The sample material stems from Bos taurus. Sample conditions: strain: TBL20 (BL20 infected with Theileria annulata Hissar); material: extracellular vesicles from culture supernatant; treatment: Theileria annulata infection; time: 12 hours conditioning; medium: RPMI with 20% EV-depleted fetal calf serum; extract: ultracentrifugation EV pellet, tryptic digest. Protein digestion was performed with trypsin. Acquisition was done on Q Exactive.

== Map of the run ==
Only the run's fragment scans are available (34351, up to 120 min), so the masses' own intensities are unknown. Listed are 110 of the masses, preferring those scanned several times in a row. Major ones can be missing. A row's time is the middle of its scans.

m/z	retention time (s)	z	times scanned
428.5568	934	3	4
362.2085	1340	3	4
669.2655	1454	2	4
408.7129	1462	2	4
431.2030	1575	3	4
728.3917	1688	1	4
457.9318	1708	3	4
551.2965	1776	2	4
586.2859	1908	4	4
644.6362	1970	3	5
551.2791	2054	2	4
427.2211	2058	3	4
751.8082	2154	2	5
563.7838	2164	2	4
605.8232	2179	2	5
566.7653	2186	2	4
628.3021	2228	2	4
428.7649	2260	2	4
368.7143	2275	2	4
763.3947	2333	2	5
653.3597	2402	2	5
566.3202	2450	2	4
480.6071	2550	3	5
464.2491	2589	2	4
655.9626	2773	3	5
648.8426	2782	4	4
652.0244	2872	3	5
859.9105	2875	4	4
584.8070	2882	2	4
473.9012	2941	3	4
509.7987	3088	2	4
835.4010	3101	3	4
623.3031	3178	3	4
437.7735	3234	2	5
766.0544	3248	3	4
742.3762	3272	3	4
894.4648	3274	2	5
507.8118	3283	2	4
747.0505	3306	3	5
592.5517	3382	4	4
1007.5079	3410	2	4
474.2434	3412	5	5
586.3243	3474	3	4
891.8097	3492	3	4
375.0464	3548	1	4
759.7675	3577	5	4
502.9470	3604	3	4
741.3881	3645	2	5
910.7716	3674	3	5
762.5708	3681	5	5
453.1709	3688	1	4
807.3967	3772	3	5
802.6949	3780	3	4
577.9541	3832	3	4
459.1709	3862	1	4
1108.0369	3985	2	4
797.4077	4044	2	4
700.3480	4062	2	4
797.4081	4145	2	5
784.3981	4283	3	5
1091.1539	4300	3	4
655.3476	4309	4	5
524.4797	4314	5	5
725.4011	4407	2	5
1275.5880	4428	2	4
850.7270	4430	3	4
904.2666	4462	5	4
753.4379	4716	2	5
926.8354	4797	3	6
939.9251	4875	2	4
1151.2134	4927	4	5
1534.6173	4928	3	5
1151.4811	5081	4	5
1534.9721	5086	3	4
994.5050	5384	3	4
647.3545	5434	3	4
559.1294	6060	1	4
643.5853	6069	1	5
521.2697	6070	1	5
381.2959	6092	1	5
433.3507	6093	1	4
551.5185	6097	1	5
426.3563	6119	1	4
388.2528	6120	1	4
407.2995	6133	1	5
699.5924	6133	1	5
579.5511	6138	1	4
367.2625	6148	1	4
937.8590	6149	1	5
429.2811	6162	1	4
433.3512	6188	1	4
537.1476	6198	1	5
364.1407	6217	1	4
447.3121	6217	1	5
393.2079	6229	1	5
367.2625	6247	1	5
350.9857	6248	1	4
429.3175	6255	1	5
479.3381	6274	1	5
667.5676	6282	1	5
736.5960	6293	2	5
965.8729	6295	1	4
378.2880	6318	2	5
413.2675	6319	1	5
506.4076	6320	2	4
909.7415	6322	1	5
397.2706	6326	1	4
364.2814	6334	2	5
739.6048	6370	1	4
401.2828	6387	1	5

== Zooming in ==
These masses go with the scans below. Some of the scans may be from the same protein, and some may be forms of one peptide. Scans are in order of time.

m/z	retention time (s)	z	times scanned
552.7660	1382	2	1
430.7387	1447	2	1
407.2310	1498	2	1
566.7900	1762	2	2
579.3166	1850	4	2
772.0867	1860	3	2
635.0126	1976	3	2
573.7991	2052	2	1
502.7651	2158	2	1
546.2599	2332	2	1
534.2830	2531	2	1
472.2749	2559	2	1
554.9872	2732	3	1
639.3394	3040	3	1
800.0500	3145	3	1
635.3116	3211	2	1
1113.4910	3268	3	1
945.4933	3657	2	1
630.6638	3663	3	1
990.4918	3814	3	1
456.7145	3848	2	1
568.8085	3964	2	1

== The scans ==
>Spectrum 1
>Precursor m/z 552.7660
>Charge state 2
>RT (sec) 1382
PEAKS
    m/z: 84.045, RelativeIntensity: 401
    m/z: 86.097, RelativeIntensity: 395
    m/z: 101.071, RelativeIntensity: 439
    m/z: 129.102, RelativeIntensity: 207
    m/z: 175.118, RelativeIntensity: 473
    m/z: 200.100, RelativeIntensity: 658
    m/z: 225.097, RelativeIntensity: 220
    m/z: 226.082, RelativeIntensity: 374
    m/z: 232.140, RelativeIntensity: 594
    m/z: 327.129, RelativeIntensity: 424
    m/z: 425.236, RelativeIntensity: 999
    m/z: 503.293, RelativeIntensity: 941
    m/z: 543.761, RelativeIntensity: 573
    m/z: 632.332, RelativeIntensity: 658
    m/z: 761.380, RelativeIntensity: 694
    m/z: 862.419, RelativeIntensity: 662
Ranked matches:
1. QNTEESAIGR 0.99
Source protein: Solute carrier family 39 member 10 (SLC39A10, F1MM82)
Fragment ions: immonium E-H2O at 84.045 | immonium L/I at 86.097 | a(1) at 101.071 | y(1) at 175.118 | b(2)-H2O at 225.097 | b(2)-NH3 at 226.082 | y(2) at 232.140 | b(3)-NH3 at 327.129 | y(5) at 503.293 | precursor-H2O²⁺ at 543.761 | y(6) at 632.332 | y(7) at 761.380 | y(8) at 862.419

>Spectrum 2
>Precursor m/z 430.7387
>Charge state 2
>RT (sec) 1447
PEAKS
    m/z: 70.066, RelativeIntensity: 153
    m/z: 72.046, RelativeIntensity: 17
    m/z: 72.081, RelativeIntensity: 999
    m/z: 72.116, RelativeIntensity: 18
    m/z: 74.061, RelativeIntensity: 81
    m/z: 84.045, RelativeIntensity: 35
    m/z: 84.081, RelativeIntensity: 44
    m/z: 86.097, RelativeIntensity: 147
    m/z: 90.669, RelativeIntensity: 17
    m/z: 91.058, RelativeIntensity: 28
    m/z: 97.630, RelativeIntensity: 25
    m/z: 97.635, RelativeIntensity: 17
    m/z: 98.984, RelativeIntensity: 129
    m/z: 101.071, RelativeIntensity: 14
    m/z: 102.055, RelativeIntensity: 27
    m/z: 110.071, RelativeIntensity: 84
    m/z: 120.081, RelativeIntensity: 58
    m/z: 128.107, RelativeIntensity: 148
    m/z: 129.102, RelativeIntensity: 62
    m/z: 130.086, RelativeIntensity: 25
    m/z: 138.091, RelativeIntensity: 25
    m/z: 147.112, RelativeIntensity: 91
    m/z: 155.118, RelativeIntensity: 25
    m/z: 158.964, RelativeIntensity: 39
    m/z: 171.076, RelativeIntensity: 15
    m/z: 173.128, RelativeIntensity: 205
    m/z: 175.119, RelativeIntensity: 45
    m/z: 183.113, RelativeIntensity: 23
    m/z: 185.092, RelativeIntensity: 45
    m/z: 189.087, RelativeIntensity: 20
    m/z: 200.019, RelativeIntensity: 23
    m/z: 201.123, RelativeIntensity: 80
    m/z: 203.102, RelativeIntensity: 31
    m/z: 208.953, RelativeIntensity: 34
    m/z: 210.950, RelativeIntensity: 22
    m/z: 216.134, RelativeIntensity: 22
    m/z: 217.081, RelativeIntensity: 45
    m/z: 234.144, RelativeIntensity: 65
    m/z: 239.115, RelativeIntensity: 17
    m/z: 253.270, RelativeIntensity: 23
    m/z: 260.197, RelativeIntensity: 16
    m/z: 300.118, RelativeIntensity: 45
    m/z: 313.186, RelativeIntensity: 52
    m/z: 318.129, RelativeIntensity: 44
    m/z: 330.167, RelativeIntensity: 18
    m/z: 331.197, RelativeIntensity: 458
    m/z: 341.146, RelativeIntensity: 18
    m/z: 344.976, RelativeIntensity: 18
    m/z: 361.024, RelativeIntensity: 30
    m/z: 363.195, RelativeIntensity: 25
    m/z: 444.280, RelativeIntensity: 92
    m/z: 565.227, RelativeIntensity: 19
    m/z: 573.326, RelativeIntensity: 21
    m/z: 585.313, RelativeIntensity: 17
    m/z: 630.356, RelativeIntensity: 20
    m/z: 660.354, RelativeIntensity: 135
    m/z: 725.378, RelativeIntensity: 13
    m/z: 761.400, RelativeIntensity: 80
Ranked matches:
1. VTSEPSLK 0.98
Source protein: Microtubule associated protein 7 (MAP7, A0AAF6DLK6)
Fragment ions: immonium P at 70.066 | immonium V at 72.081 | immonium T at 74.061 | immonium E-H2O at 84.045 | immonium K-NH3 at 84.081 | immonium L/I at 86.097 | immonium E at 102.055 | y(1)-H2O at 129.102 | y(1)-NH3 at 130.086 | y(1) at 147.112 | internal TS-H2O at 171.076 | a(2) at 173.128 | b(2)-H2O at 183.113 | internal PS at 185.092 | internal TS at 189.087 | b(2) at 201.123 | internal SE at 217.081 | y(2) at 260.197 | internal TSE-H2O at 300.118 | internal TSE at 318.129 | y(4) at 444.280 | y(5) at 573.326 | y(6) at 660.354 | y(7) at 761.400

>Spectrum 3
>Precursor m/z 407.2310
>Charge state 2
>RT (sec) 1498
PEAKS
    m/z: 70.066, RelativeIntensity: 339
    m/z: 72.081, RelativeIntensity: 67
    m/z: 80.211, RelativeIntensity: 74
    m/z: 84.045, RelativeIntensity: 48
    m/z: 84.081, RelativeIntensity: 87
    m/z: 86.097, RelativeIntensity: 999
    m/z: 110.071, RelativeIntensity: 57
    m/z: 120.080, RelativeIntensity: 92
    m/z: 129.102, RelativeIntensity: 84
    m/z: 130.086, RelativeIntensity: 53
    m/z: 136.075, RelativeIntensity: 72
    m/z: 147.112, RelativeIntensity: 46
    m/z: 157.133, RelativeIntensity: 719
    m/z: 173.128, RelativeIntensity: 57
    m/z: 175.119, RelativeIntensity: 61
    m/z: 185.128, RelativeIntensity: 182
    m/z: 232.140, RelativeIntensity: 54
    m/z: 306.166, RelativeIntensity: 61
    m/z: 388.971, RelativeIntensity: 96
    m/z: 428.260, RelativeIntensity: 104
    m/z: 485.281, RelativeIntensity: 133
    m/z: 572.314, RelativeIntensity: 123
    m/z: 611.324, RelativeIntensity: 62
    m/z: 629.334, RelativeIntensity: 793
Ranked matches:
1. ALGSGPVGR 0.99
Source protein: Leukotriene B4 receptor 1 (LTB4R, Q3T181)
Fragment ions: immonium P at 70.066 | immonium V at 72.081 | immonium L/I at 86.097 | a(2) at 157.133 | y(1) at 175.119 | b(2) at 185.128 | y(2) at 232.140 | y(7)-H2O²⁺ at 306.166 | y(4) at 428.260 | y(5) at 485.281 | y(6) at 572.314 | y(7)-H2O at 611.324 | y(7) at 629.334

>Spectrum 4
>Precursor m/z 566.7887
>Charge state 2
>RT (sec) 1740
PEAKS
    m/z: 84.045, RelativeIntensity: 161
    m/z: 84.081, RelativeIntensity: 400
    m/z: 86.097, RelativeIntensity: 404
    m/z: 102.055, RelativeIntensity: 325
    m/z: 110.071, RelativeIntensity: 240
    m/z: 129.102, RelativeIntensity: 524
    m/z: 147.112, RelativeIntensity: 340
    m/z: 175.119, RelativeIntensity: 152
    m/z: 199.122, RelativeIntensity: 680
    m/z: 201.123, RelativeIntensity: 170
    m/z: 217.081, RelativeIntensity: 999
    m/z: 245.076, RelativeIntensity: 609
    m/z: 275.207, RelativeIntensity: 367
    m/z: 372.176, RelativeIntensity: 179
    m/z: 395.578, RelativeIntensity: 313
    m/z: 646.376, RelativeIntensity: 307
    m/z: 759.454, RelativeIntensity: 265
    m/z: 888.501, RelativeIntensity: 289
Ranked matches:
1. DEELEEIKK 0.99
Source protein: Calcineurin B homologous protein 1 (CHP1, Q3SYS6)
Fragment ions: immonium E-H2O at 84.045 | immonium K-NH3 at 84.081 | immonium L/I at 86.097 | immonium E at 102.055 | y(1)-H2O at 129.102 | y(1) at 147.112 | a(2) at 217.081 | b(2) at 245.076 | y(2) at 275.207 | internal EEL at 372.176 | y(5) at 646.376 | y(6) at 759.454 | y(7) at 888.501

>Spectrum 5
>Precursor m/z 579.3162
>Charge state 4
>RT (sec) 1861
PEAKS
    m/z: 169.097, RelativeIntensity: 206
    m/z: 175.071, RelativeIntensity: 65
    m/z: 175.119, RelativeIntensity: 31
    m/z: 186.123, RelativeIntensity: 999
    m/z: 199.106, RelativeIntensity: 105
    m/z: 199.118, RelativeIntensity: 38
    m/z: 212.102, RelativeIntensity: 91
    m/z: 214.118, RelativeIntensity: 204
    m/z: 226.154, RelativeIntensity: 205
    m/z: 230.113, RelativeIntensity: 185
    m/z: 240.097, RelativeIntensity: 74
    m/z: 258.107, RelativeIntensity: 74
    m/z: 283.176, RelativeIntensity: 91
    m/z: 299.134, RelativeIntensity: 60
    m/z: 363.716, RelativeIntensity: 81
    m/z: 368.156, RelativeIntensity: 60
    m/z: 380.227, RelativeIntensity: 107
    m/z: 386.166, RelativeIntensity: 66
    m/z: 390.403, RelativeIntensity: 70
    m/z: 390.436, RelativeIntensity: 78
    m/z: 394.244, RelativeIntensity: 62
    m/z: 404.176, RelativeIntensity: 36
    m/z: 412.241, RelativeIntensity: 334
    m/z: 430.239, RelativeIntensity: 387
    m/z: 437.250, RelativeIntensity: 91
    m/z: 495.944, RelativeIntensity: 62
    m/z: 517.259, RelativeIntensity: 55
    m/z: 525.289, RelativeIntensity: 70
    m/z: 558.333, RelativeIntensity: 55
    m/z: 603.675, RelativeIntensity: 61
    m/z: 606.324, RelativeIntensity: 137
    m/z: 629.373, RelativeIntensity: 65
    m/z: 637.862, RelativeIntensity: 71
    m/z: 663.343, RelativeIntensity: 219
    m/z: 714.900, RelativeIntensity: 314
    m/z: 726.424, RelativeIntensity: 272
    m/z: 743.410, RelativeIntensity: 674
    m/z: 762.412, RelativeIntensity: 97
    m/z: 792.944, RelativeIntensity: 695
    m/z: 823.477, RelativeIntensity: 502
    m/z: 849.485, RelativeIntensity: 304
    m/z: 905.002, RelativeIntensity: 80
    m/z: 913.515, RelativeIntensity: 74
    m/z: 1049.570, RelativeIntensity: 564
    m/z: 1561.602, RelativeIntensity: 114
Ranked matches:
1. NVSSTQIVGPGPKPEPPAKPASR 0.99
Source protein: IST1 homolog (IST1, Q3ZBV1)
Fragment ions: internal PA at 169.097 | internal SS at 175.071 | y(1) at 175.119 | a(2) at 186.123 | internal GPG at 212.102 | b(2) at 214.118 | internal PK at 226.154 | internal TQ at 230.113 | internal GPK at 283.176 | y(7)²⁺ at 363.716 | internal PGPK at 380.227 | internal PPAK at 394.244 | internal SSTQ at 404.176 | y(8)²⁺ at 412.241 | y(4) at 430.239 | y(15)³⁺ at 495.944 | y(10)²⁺ at 525.289 | y(5) at 558.333 | internal PGPKPE at 606.324 | y(6) at 629.373 | y(12)²⁺ at 637.862 | y(14)²⁺ at 714.900 | y(7) at 726.424 | y(15)²⁺ at 743.410 | y(16)²⁺ at 792.944 | y(8) at 823.477 | y(17)²⁺ at 849.485 | y(18)-NH3²⁺ at 905.002 | y(18)²⁺ at 913.515 | y(10) at 1049.570

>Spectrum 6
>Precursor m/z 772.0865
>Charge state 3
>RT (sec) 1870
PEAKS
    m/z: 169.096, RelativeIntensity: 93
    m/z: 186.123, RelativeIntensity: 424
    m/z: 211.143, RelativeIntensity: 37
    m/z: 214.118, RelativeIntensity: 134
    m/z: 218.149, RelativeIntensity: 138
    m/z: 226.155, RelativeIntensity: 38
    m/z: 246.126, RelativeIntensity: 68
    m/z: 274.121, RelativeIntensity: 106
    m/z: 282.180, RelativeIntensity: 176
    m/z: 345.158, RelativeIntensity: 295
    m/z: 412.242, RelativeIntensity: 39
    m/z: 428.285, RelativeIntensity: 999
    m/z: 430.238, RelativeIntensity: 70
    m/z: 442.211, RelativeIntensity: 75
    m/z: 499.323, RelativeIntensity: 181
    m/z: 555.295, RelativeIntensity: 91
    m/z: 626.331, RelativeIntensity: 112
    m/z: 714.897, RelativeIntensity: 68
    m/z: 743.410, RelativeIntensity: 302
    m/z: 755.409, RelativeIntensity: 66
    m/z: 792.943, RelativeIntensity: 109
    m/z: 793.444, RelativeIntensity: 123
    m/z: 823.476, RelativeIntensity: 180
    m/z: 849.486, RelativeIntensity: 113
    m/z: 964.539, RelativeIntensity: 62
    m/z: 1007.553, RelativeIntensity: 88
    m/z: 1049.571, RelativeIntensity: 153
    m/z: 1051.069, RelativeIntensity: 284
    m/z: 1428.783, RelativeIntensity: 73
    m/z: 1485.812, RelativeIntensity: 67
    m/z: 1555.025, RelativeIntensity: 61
Same neutral mass as scan 5, at another charge and at about the same time. Shared peaks include that scan's y(4), y(8), y(8)²⁺, y(10), y(14)²⁺, y(15)²⁺, y(16)²⁺ and y(17)²⁺.
Ranked matches:
1. NVSSTQIVGPGPKPEPPAKPASR 0.90
Source protein: IST1 homolog (IST1, Q3ZBV1)
Fragment ions: internal PA at 169.096 | a(2) at 186.123 | b(2) at 214.118 | internal PK at 226.155 | y(8)²⁺ at 412.242 | y(4) at 430.238 | y(14)²⁺ at 714.897 | y(15)²⁺ at 743.410 | y(16)²⁺ at 792.943 | y(16)²⁺+i at 793.444 | y(8) at 823.476 | y(17)²⁺ at 849.486 | y(20)²⁺ at 1007.553 | y(10) at 1049.571 | y(21)²⁺ at 1051.069 | y(14) at 1428.783 | y(15) at 1485.812

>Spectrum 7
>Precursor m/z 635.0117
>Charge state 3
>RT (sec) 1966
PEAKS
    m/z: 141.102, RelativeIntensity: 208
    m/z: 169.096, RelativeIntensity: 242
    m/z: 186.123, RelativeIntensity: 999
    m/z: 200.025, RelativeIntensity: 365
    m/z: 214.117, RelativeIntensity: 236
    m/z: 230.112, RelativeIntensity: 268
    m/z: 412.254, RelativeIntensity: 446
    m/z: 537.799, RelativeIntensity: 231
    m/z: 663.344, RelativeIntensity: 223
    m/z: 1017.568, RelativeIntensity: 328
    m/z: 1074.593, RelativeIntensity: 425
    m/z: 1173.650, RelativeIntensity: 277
Compared with scan 5, this peptide measures about 411.22 Da lighter. The peaks in common include that scan's b(2). Shifted by that mass, divided by the ion's charge: scan 5's y(8) to 412.254 (y(4) here), y(15)²⁺ to 537.799 (y(11)²⁺ here).
Ranked matches:
1. NVSSTQIVGPGPKPEPPAK 0.90
Source protein: IST1 homolog (IST1, Q3ZBV1)
Fragment ions: internal PA-CO at 141.102 | internal PA at 169.096 | a(2) at 186.123 | b(2) at 214.117 | internal TQ at 230.112 | y(4) at 412.254 | y(11)²⁺ at 537.799 | y(10) at 1017.568 | y(11) at 1074.593 | y(12) at 1173.650

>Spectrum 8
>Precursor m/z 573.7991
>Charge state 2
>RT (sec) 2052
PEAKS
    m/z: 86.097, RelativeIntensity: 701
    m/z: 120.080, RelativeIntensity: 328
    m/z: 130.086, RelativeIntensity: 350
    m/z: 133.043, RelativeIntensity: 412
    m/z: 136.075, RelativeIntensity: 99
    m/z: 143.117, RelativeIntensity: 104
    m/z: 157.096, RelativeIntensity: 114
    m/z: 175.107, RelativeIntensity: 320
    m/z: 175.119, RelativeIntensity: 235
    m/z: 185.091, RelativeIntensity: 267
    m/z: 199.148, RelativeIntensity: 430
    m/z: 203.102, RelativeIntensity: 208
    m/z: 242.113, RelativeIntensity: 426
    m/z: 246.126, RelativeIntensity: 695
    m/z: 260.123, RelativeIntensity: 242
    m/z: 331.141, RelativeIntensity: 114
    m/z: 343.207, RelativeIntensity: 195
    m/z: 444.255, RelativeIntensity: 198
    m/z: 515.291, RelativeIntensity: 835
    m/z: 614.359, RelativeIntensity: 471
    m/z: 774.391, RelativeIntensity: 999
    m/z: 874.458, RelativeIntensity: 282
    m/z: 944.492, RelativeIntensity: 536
Ranked matches:
1. TTGLC(+57.02)VATPAR 0.99
Source protein: Complement C4 (C4, P01030)
Fragment ions: immonium L/I at 86.097 | immonium C(cam) at 133.043 | a(2) at 175.107 | y(1) at 175.119 | b(2)-H2O at 185.091 | b(2) at 203.102 | b(3)-H2O at 242.113 | b(3) at 260.123 | internal GLC(+57.02) at 331.141 | y(3) at 343.207 | y(4) at 444.255 | y(5) at 515.291 | y(6) at 614.359 | y(7) at 774.391 | y(9) at 944.492

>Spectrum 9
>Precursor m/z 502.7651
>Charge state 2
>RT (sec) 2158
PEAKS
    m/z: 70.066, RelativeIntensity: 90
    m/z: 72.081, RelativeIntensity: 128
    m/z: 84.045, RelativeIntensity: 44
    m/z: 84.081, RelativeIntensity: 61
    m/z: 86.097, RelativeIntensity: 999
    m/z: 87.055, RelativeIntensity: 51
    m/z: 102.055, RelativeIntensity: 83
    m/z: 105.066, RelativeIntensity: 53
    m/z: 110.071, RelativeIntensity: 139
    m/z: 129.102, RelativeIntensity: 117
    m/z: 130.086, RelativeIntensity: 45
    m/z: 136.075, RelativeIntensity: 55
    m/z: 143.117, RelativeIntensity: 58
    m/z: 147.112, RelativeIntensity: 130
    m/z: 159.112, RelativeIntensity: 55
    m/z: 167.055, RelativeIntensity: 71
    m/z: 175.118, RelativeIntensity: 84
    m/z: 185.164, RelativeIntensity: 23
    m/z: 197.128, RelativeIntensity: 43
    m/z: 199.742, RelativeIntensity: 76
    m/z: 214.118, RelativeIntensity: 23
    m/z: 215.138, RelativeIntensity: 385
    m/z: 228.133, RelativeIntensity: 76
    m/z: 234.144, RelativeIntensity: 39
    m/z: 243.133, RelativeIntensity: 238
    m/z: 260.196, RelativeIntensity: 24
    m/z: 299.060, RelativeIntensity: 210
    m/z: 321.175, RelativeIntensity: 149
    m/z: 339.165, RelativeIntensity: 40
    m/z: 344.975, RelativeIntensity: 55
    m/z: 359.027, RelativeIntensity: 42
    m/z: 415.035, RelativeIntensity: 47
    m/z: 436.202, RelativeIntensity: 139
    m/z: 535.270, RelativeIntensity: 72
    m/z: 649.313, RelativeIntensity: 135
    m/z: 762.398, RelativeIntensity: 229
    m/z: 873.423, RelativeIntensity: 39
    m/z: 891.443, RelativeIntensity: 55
Ranked matches:
1. LELNVDSSK 0.99
Source protein: Complement C4 (C4, P01030)
Fragment ions: immonium V at 72.081 | immonium E-H2O at 84.045 | immonium K-NH3 at 84.081 | immonium L/I at 86.097 | immonium N at 87.055 | immonium E at 102.055 | y(1)-H2O at 129.102 | y(1)-NH3 at 130.086 | y(1) at 147.112 | internal NV at 214.118 | a(2) at 215.138 | internal LN at 228.133 | y(2) at 234.144 | b(2) at 243.133 | y(3) at 321.175 | y(4) at 436.202 | y(5) at 535.270 | y(6) at 649.313 | y(7) at 762.398 | y(8)-H2O at 873.423 | y(8) at 891.443

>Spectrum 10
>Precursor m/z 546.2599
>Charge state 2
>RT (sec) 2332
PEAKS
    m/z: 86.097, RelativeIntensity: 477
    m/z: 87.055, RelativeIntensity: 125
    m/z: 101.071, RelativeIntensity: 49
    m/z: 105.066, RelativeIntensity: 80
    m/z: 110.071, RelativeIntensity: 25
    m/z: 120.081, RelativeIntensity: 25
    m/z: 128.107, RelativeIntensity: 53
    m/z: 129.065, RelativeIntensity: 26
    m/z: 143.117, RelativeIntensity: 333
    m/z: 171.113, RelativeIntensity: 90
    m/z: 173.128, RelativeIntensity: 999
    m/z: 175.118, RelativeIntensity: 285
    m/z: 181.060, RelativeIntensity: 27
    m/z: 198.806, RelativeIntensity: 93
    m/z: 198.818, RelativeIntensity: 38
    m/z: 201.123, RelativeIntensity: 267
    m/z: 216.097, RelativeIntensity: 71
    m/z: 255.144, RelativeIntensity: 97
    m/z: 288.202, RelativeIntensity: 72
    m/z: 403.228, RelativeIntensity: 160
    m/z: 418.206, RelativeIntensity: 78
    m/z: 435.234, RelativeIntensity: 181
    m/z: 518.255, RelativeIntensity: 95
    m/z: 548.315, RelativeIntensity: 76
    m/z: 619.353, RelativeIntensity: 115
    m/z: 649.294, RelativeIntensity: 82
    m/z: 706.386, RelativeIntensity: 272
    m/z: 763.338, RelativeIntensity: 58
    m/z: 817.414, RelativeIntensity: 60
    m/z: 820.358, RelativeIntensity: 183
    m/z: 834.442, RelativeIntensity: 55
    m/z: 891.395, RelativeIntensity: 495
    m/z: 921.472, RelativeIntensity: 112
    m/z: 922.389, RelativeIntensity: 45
Ranked matches:
1. SIAGNMDLDR 0.99
Source protein: Integrin alpha-6 (ITGA6, A0AAA9SAT9)
Fragment ions: immonium L/I at 86.097 | immonium N at 87.055 | internal AG-CO at 101.071 | internal AG at 129.065 | a(2) at 173.128 | y(1) at 175.118 | b(2) at 201.123 | y(3) at 403.228 | y(4) at 518.255 | y(5) at 649.294 | y(6) at 763.338 | y(7) at 820.358 | y(8) at 891.395

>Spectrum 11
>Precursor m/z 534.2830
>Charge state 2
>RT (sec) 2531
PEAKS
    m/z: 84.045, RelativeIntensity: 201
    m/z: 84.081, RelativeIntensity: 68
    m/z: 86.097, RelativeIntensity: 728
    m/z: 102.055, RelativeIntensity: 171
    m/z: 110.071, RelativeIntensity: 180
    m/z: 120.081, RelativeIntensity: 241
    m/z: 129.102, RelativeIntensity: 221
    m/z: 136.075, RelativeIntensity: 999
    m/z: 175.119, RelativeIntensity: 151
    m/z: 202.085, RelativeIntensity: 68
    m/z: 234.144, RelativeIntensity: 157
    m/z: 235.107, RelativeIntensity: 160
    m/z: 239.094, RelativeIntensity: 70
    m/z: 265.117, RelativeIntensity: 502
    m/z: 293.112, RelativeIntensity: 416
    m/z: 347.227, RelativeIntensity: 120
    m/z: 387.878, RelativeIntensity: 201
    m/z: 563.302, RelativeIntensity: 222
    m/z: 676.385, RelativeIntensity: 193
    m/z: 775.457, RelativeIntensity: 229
Ranked matches:
1. YEVISEISK 0.99
Source protein: Dedicator of cytokinesis 11 (DOCK11, A0AAA9SFY1)
Fragment ions: immonium E-H2O at 84.045 | immonium K-NH3 at 84.081 | immonium L/I at 86.097 | immonium E at 102.055 | y(1)-H2O at 129.102 | immonium Y at 136.075 | y(2) at 234.144 | a(2) at 265.117 | b(2) at 293.112 | y(3) at 347.227 | y(5) at 563.302 | y(6) at 676.385 | y(7) at 775.457

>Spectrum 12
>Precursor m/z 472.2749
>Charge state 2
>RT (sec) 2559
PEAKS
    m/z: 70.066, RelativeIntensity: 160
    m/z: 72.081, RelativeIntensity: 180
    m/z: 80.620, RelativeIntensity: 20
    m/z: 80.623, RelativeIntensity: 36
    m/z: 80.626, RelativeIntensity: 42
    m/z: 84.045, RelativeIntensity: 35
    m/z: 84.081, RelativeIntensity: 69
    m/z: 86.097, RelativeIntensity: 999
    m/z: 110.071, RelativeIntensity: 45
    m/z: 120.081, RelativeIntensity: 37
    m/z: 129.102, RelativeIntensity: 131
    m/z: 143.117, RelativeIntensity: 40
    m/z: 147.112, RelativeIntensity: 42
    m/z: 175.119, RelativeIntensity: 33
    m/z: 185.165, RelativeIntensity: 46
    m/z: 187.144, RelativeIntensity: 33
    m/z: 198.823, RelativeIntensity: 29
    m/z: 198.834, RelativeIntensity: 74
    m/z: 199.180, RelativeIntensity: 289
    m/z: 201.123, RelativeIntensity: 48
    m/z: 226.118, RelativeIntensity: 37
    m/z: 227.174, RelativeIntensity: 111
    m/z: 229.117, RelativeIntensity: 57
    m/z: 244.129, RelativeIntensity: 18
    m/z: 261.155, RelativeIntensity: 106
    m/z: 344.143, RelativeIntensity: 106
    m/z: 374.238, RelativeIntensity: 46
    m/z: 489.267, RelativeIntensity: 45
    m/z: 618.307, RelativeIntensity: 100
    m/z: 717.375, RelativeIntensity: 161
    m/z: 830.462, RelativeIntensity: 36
Ranked matches:
1. LLVEDLNK 0.99
Source protein: Solute carrier family 39 member 10 (SLC39A10, F1MM82)
Fragment ions: immonium V at 72.081 | immonium E-H2O at 84.045 | immonium K-NH3 at 84.081 | immonium L/I at 86.097 | y(1)-H2O at 129.102 | y(1) at 147.112 | a(2) at 199.180 | internal VE-CO at 201.123 | b(2) at 227.174 | internal VE at 229.117 | y(2)-NH3 at 244.129 | y(2) at 261.155 | internal VED at 344.143 | y(3) at 374.238 | y(4) at 489.267 | y(5) at 618.307 | y(6) at 717.375 | y(7) at 830.462

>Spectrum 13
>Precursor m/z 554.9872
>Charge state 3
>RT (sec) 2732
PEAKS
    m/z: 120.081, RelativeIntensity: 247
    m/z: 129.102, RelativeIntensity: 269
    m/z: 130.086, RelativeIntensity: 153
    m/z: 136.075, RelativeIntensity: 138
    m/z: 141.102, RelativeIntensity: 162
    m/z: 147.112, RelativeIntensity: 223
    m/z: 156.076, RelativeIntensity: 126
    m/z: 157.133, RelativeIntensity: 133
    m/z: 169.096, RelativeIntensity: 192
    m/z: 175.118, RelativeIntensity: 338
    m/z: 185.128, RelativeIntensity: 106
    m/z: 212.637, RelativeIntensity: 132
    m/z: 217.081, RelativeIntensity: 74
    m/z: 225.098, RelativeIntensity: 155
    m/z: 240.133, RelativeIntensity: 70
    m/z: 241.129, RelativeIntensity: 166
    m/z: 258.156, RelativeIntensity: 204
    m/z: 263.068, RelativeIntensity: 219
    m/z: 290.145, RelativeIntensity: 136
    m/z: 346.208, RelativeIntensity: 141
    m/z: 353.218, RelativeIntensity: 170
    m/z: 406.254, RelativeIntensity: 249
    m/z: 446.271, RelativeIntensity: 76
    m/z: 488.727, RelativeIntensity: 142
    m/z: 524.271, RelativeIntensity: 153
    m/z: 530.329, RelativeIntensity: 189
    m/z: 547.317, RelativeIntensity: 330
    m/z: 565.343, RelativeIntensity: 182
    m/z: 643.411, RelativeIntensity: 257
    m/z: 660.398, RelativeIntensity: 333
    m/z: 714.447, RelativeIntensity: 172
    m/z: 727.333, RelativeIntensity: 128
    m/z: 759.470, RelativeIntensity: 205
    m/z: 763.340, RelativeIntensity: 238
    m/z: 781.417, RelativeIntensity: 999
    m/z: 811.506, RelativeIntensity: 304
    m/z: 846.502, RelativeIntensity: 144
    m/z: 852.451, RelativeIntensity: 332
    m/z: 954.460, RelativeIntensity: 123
Ranked matches:
1. TRPPITDAPALALAQK 0.99
Source protein: Multifunctional protein CAD (CAD, A0AAA9SJJ8)
Fragment ions: y(1)-H2O at 129.102 | y(1)-NH3 at 130.086 | internal AP-CO at 141.102 | y(1) at 147.112 | internal AL-CO at 157.133 | internal AP at 169.096 | internal AL at 185.128 | internal TD at 217.081 | internal APA at 240.133 | b(2)-NH3 at 241.129 | b(2) at 258.156 | y(3) at 346.208 | internal APAL at 353.218 | y(8)²⁺ at 406.254 | internal PPITD at 524.271 | y(5) at 530.329 | b(5) at 565.343 | y(6) at 643.411 | y(7) at 714.447 | b(7) at 781.417 | y(8) at 811.506 | b(8) at 852.451

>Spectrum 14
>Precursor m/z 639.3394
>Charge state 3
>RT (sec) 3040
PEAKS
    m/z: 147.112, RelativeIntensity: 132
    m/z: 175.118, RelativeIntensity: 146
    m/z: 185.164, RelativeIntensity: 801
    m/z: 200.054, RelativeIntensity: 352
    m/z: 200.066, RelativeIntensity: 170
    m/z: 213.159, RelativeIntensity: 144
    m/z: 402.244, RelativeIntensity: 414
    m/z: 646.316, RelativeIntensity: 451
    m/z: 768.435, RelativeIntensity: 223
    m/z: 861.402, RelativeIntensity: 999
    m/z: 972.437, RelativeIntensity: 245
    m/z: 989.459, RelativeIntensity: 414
Ranked matches:
1. VLSGTAALTIQSQEDNLR 0.90
Source protein: Leukotriene A-4 hydrolase (LTA4H, Q3SZH7)
Fragment ions: y(1) at 175.118 | a(2) at 185.164 | b(2) at 213.159 | y(3) at 402.244 | y(5) at 646.316 | y(7) at 861.402 | y(8)-NH3 at 972.437 | y(8) at 989.459

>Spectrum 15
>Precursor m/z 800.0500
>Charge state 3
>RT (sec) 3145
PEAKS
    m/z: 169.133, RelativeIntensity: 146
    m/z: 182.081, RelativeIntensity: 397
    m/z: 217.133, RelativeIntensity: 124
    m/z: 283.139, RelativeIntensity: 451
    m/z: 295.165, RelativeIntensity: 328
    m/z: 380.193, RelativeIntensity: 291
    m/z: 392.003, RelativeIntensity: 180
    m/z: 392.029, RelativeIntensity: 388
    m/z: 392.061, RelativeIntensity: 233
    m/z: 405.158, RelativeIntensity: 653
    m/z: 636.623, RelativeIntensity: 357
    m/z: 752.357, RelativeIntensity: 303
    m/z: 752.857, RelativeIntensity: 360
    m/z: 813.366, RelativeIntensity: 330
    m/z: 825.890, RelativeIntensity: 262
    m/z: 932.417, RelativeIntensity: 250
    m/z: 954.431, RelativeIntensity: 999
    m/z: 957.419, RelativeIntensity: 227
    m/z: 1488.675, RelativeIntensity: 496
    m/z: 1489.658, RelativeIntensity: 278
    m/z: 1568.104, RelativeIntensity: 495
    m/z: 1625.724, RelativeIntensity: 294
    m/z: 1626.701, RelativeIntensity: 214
Ranked matches:
1. C(+57.02)PFPSRPDNGFVNHPANPVLY 0.90
Source protein: Beta-2-glycoprotein 1 (APOH, P17690)
Fragment ions: y(1) at 182.081 | internal PAN at 283.139 | y(2) at 295.165 | internal PANP at 380.193 | b(3) at 405.158 | b(14)²⁺ at 813.366 | b(17)²⁺ at 954.431 | b(8) at 957.419 | b(13) at 1488.675 | b(14) at 1625.724

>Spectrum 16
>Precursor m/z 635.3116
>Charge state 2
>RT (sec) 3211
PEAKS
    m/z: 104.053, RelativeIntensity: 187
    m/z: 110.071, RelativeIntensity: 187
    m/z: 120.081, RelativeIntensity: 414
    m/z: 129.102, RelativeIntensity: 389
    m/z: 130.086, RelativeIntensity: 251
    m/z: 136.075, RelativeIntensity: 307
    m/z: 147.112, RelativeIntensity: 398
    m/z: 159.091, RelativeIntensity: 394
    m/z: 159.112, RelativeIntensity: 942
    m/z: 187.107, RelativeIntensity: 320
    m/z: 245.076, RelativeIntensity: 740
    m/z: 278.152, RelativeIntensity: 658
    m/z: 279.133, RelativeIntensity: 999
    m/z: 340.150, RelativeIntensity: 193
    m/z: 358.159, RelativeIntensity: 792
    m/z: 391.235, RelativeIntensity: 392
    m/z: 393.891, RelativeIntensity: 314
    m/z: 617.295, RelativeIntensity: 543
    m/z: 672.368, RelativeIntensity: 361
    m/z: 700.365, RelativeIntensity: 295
Ranked matches: none found

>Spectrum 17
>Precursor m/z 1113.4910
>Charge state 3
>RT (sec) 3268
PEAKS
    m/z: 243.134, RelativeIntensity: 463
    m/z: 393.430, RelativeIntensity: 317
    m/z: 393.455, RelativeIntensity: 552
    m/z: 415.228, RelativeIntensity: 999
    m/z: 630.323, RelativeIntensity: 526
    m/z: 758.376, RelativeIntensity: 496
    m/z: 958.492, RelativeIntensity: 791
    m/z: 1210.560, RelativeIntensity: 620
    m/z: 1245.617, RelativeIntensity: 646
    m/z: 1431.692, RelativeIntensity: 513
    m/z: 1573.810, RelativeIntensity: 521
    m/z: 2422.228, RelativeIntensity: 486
Ranked matches:
1. IEFDNDADPSSESKEDQWMGVTVQSQGPGGK 0.60
Source protein: Integrin alpha-6 (ITGA6, A0AAA9SAT9), if the peptide is right
Fragment ions: b(2) at 243.134 | y(5) at 415.228 | y(7) at 630.323 | y(8) at 758.376 | y(10) at 958.492 | y(13) at 1245.617 | y(14) at 1431.692

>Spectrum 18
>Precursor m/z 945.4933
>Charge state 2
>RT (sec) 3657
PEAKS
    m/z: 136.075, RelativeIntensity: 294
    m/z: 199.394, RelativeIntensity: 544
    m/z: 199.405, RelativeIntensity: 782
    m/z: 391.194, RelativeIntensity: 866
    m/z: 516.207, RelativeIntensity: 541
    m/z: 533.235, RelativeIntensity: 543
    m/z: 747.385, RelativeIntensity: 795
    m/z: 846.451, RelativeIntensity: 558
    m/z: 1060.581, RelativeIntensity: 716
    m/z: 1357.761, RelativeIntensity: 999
Ranked matches:
1. PTGYNPSITIVGTLEAEK 0.60
Source protein: Integrin alpha-6 (ITGA6, A0AAA9SAT9), if the peptide is right
Fragment ions: immonium Y at 136.075 | b(5)-NH3 at 516.207 | b(5) at 533.235 | y(7) at 747.385 | y(8) at 846.451 | y(10) at 1060.581 | y(13) at 1357.761

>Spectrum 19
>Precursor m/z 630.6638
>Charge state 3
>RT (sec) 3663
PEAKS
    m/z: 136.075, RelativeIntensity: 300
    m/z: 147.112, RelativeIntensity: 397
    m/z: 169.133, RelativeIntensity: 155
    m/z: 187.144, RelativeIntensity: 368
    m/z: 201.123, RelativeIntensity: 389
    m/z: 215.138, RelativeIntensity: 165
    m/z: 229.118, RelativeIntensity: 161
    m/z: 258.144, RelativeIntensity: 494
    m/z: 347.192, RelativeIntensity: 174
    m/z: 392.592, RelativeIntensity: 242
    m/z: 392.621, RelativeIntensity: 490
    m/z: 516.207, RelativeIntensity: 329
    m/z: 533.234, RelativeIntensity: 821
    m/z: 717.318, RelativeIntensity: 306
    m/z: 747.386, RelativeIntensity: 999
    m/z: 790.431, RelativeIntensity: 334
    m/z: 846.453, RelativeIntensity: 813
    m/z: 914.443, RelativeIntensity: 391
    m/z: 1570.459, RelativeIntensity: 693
Ranked matches:
1. PTGYNPSITIVGTLEAEK 0.90
Source protein: Integrin alpha-6 (ITGA6, A0AAA9SAT9)
Fragment ions: immonium Y at 136.075 | y(1) at 147.112 | internal IT-CO at 187.144 | internal SI at 201.123 | internal IT at 215.138 | y(2)-H2O at 258.144 | y(3) at 347.192 | b(5)-NH3 at 516.207 | b(5) at 533.234 | b(7) at 717.318 | y(7) at 747.386 | y(8) at 846.453

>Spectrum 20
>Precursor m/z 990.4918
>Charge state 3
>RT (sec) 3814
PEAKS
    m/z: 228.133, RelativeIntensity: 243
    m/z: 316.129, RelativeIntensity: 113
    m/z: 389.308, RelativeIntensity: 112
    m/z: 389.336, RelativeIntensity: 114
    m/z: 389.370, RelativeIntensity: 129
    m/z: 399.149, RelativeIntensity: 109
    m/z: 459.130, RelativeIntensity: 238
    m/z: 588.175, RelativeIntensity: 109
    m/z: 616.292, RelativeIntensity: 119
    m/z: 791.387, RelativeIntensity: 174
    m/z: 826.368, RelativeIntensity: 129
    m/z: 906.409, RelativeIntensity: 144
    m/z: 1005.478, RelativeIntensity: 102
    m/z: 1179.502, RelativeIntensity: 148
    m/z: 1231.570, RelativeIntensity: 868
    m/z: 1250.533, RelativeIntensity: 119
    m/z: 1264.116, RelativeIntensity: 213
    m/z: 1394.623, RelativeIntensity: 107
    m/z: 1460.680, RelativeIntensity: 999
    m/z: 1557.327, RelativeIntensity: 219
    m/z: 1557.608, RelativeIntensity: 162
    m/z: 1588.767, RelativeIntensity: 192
Ranked matches:
1. LNNTPDADWLQLKPLAGTDDSVVSEDR 0.90
Source protein: Solute carrier family 39 member 10 (SLC39A10, F1MM82)
Fragment ions: b(2) at 228.133 | internal PDAD at 399.149 | y(7) at 791.387 | y(8) at 906.409 | y(11) at 1179.502 | y(12) at 1250.533 | y(23)²⁺ at 1264.116 | y(14) at 1460.680 | y(15) at 1588.767

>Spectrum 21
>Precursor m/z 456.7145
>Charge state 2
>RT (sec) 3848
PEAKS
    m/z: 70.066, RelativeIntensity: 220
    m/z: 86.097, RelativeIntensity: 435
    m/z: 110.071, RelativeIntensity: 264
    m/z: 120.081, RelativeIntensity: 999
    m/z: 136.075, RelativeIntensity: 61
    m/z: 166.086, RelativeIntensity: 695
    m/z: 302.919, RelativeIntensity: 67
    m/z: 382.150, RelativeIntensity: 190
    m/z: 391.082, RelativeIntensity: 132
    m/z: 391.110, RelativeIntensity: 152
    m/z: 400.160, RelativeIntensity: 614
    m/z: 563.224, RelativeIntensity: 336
Ranked matches:
1. DFHYIAF 0.95
Source protein: Integrin alpha-6 (ITGA6, A0AAA9SAT9)
Fragment ions: immonium L/I at 86.097 | immonium H at 110.071 | immonium F at 120.081 | immonium Y at 136.075 | y(1) at 166.086 | b(3)-H2O at 382.150 | b(3) at 400.160 | b(4) at 563.224

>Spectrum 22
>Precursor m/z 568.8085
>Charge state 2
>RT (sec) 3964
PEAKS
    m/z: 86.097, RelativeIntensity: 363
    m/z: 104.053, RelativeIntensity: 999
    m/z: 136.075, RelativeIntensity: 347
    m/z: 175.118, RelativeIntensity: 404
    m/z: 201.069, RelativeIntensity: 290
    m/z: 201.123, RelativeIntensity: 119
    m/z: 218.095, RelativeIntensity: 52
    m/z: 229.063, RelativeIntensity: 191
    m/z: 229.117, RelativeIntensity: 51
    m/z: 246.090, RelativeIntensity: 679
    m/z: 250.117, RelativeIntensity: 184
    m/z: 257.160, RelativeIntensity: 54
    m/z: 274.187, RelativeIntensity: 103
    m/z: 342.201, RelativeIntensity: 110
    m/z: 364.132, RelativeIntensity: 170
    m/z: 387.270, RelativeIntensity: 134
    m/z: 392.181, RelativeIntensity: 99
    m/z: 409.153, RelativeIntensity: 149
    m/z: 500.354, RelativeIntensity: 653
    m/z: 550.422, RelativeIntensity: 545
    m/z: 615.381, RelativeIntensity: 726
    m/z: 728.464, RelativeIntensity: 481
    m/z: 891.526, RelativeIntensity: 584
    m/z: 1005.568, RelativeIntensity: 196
Ranked matches:
1. MNYLDILVR 0.99
Source protein: Integrin alpha-6 (ITGA6, A0AAA9SAT9)
Fragment ions: immonium L/I at 86.097 | immonium M at 104.053 | immonium Y at 136.075 | y(1) at 175.118 | internal LD-CO at 201.123 | a(2) at 218.095 | b(2)-NH3 at 229.063 | internal LD at 229.117 | b(2) at 246.090 | y(2)-NH3 at 257.160 | y(2) at 274.187 | internal LDI at 342.201 | y(3) at 387.270 | internal YLD at 392.181 | b(3) at 409.153 | y(4) at 500.354 | y(5) at 615.381 | y(6) at 728.464 | y(7) at 891.526 | y(8) at 1005.568

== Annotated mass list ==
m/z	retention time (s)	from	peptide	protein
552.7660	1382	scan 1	QNTEESAIGR	SLC39A10
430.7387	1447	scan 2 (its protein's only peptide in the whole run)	VTSEPSLK	MAP7 (rests on one peptide)
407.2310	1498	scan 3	ALGSGPVGR	LTB4R
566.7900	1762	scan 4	DEELEEIKK	CHP1
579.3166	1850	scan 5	NVSSTQIVGPGPKPEPPAKPASR	IST1
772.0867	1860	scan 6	NVSSTQIVGPGPKPEPPAKPASR	IST1
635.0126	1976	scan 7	NVSSTQIVGPGPKPEPPAK	IST1
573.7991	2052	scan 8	TTGLC(+57.02)VATPAR	C4
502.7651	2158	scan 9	LELNVDSSK	C4
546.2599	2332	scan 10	SIAGNMDLDR	ITGA6
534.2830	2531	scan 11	YEVISEISK	DOCK11
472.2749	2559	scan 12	LLVEDLNK	SLC39A10
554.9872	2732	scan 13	TRPPITDAPALALAQK	CAD
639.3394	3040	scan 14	VLSGTAALTIQSQEDNLR	LTA4H
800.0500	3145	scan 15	C(+57.02)PFPSRPDNGFVNHPANPVLY	APOH
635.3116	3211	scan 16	unknown	-
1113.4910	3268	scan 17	IEFDNDADPSSESKEDQWMGVTVQSQGPGGK (uncertain)	ITGA6, if the peptide is right
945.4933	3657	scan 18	PTGYNPSITIVGTLEAEK (uncertain)	ITGA6, if the peptide is right
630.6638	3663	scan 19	PTGYNPSITIVGTLEAEK	ITGA6
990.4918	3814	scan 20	LNNTPDADWLQLKPLAGTDDSVVSEDR	SLC39A10
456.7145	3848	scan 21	DFHYIAF	ITGA6
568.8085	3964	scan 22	MNYLDILVR	ITGA6

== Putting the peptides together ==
- Scans 1, 12 and 20: 3 peptides of Solute carrier family 39 member 10 (SLC39A10, F1MM82). These scans cover residues 385-392, 536-545 and 552-578 of its 866 residues.
- Scans 5, 6 and 7: 2 peptides of IST1 homolog (IST1, Q3ZBV1). These scans cover residues 291-313 of its 364 residues.
- Scans 8 and 9: 2 peptides of Complement C4 (C4, P01030). These scans cover residues 569-577 and 814-824 of its 1741 residues.
- Scans 10, 19, 21 and 22: 4 peptides of Integrin alpha-6 (ITGA6, A0AAA9SAT9). These scans cover residues 199-205, 435-444, 509-526 and 968-976 of its 1073 residues. Scans 17 and 18 may belong here too.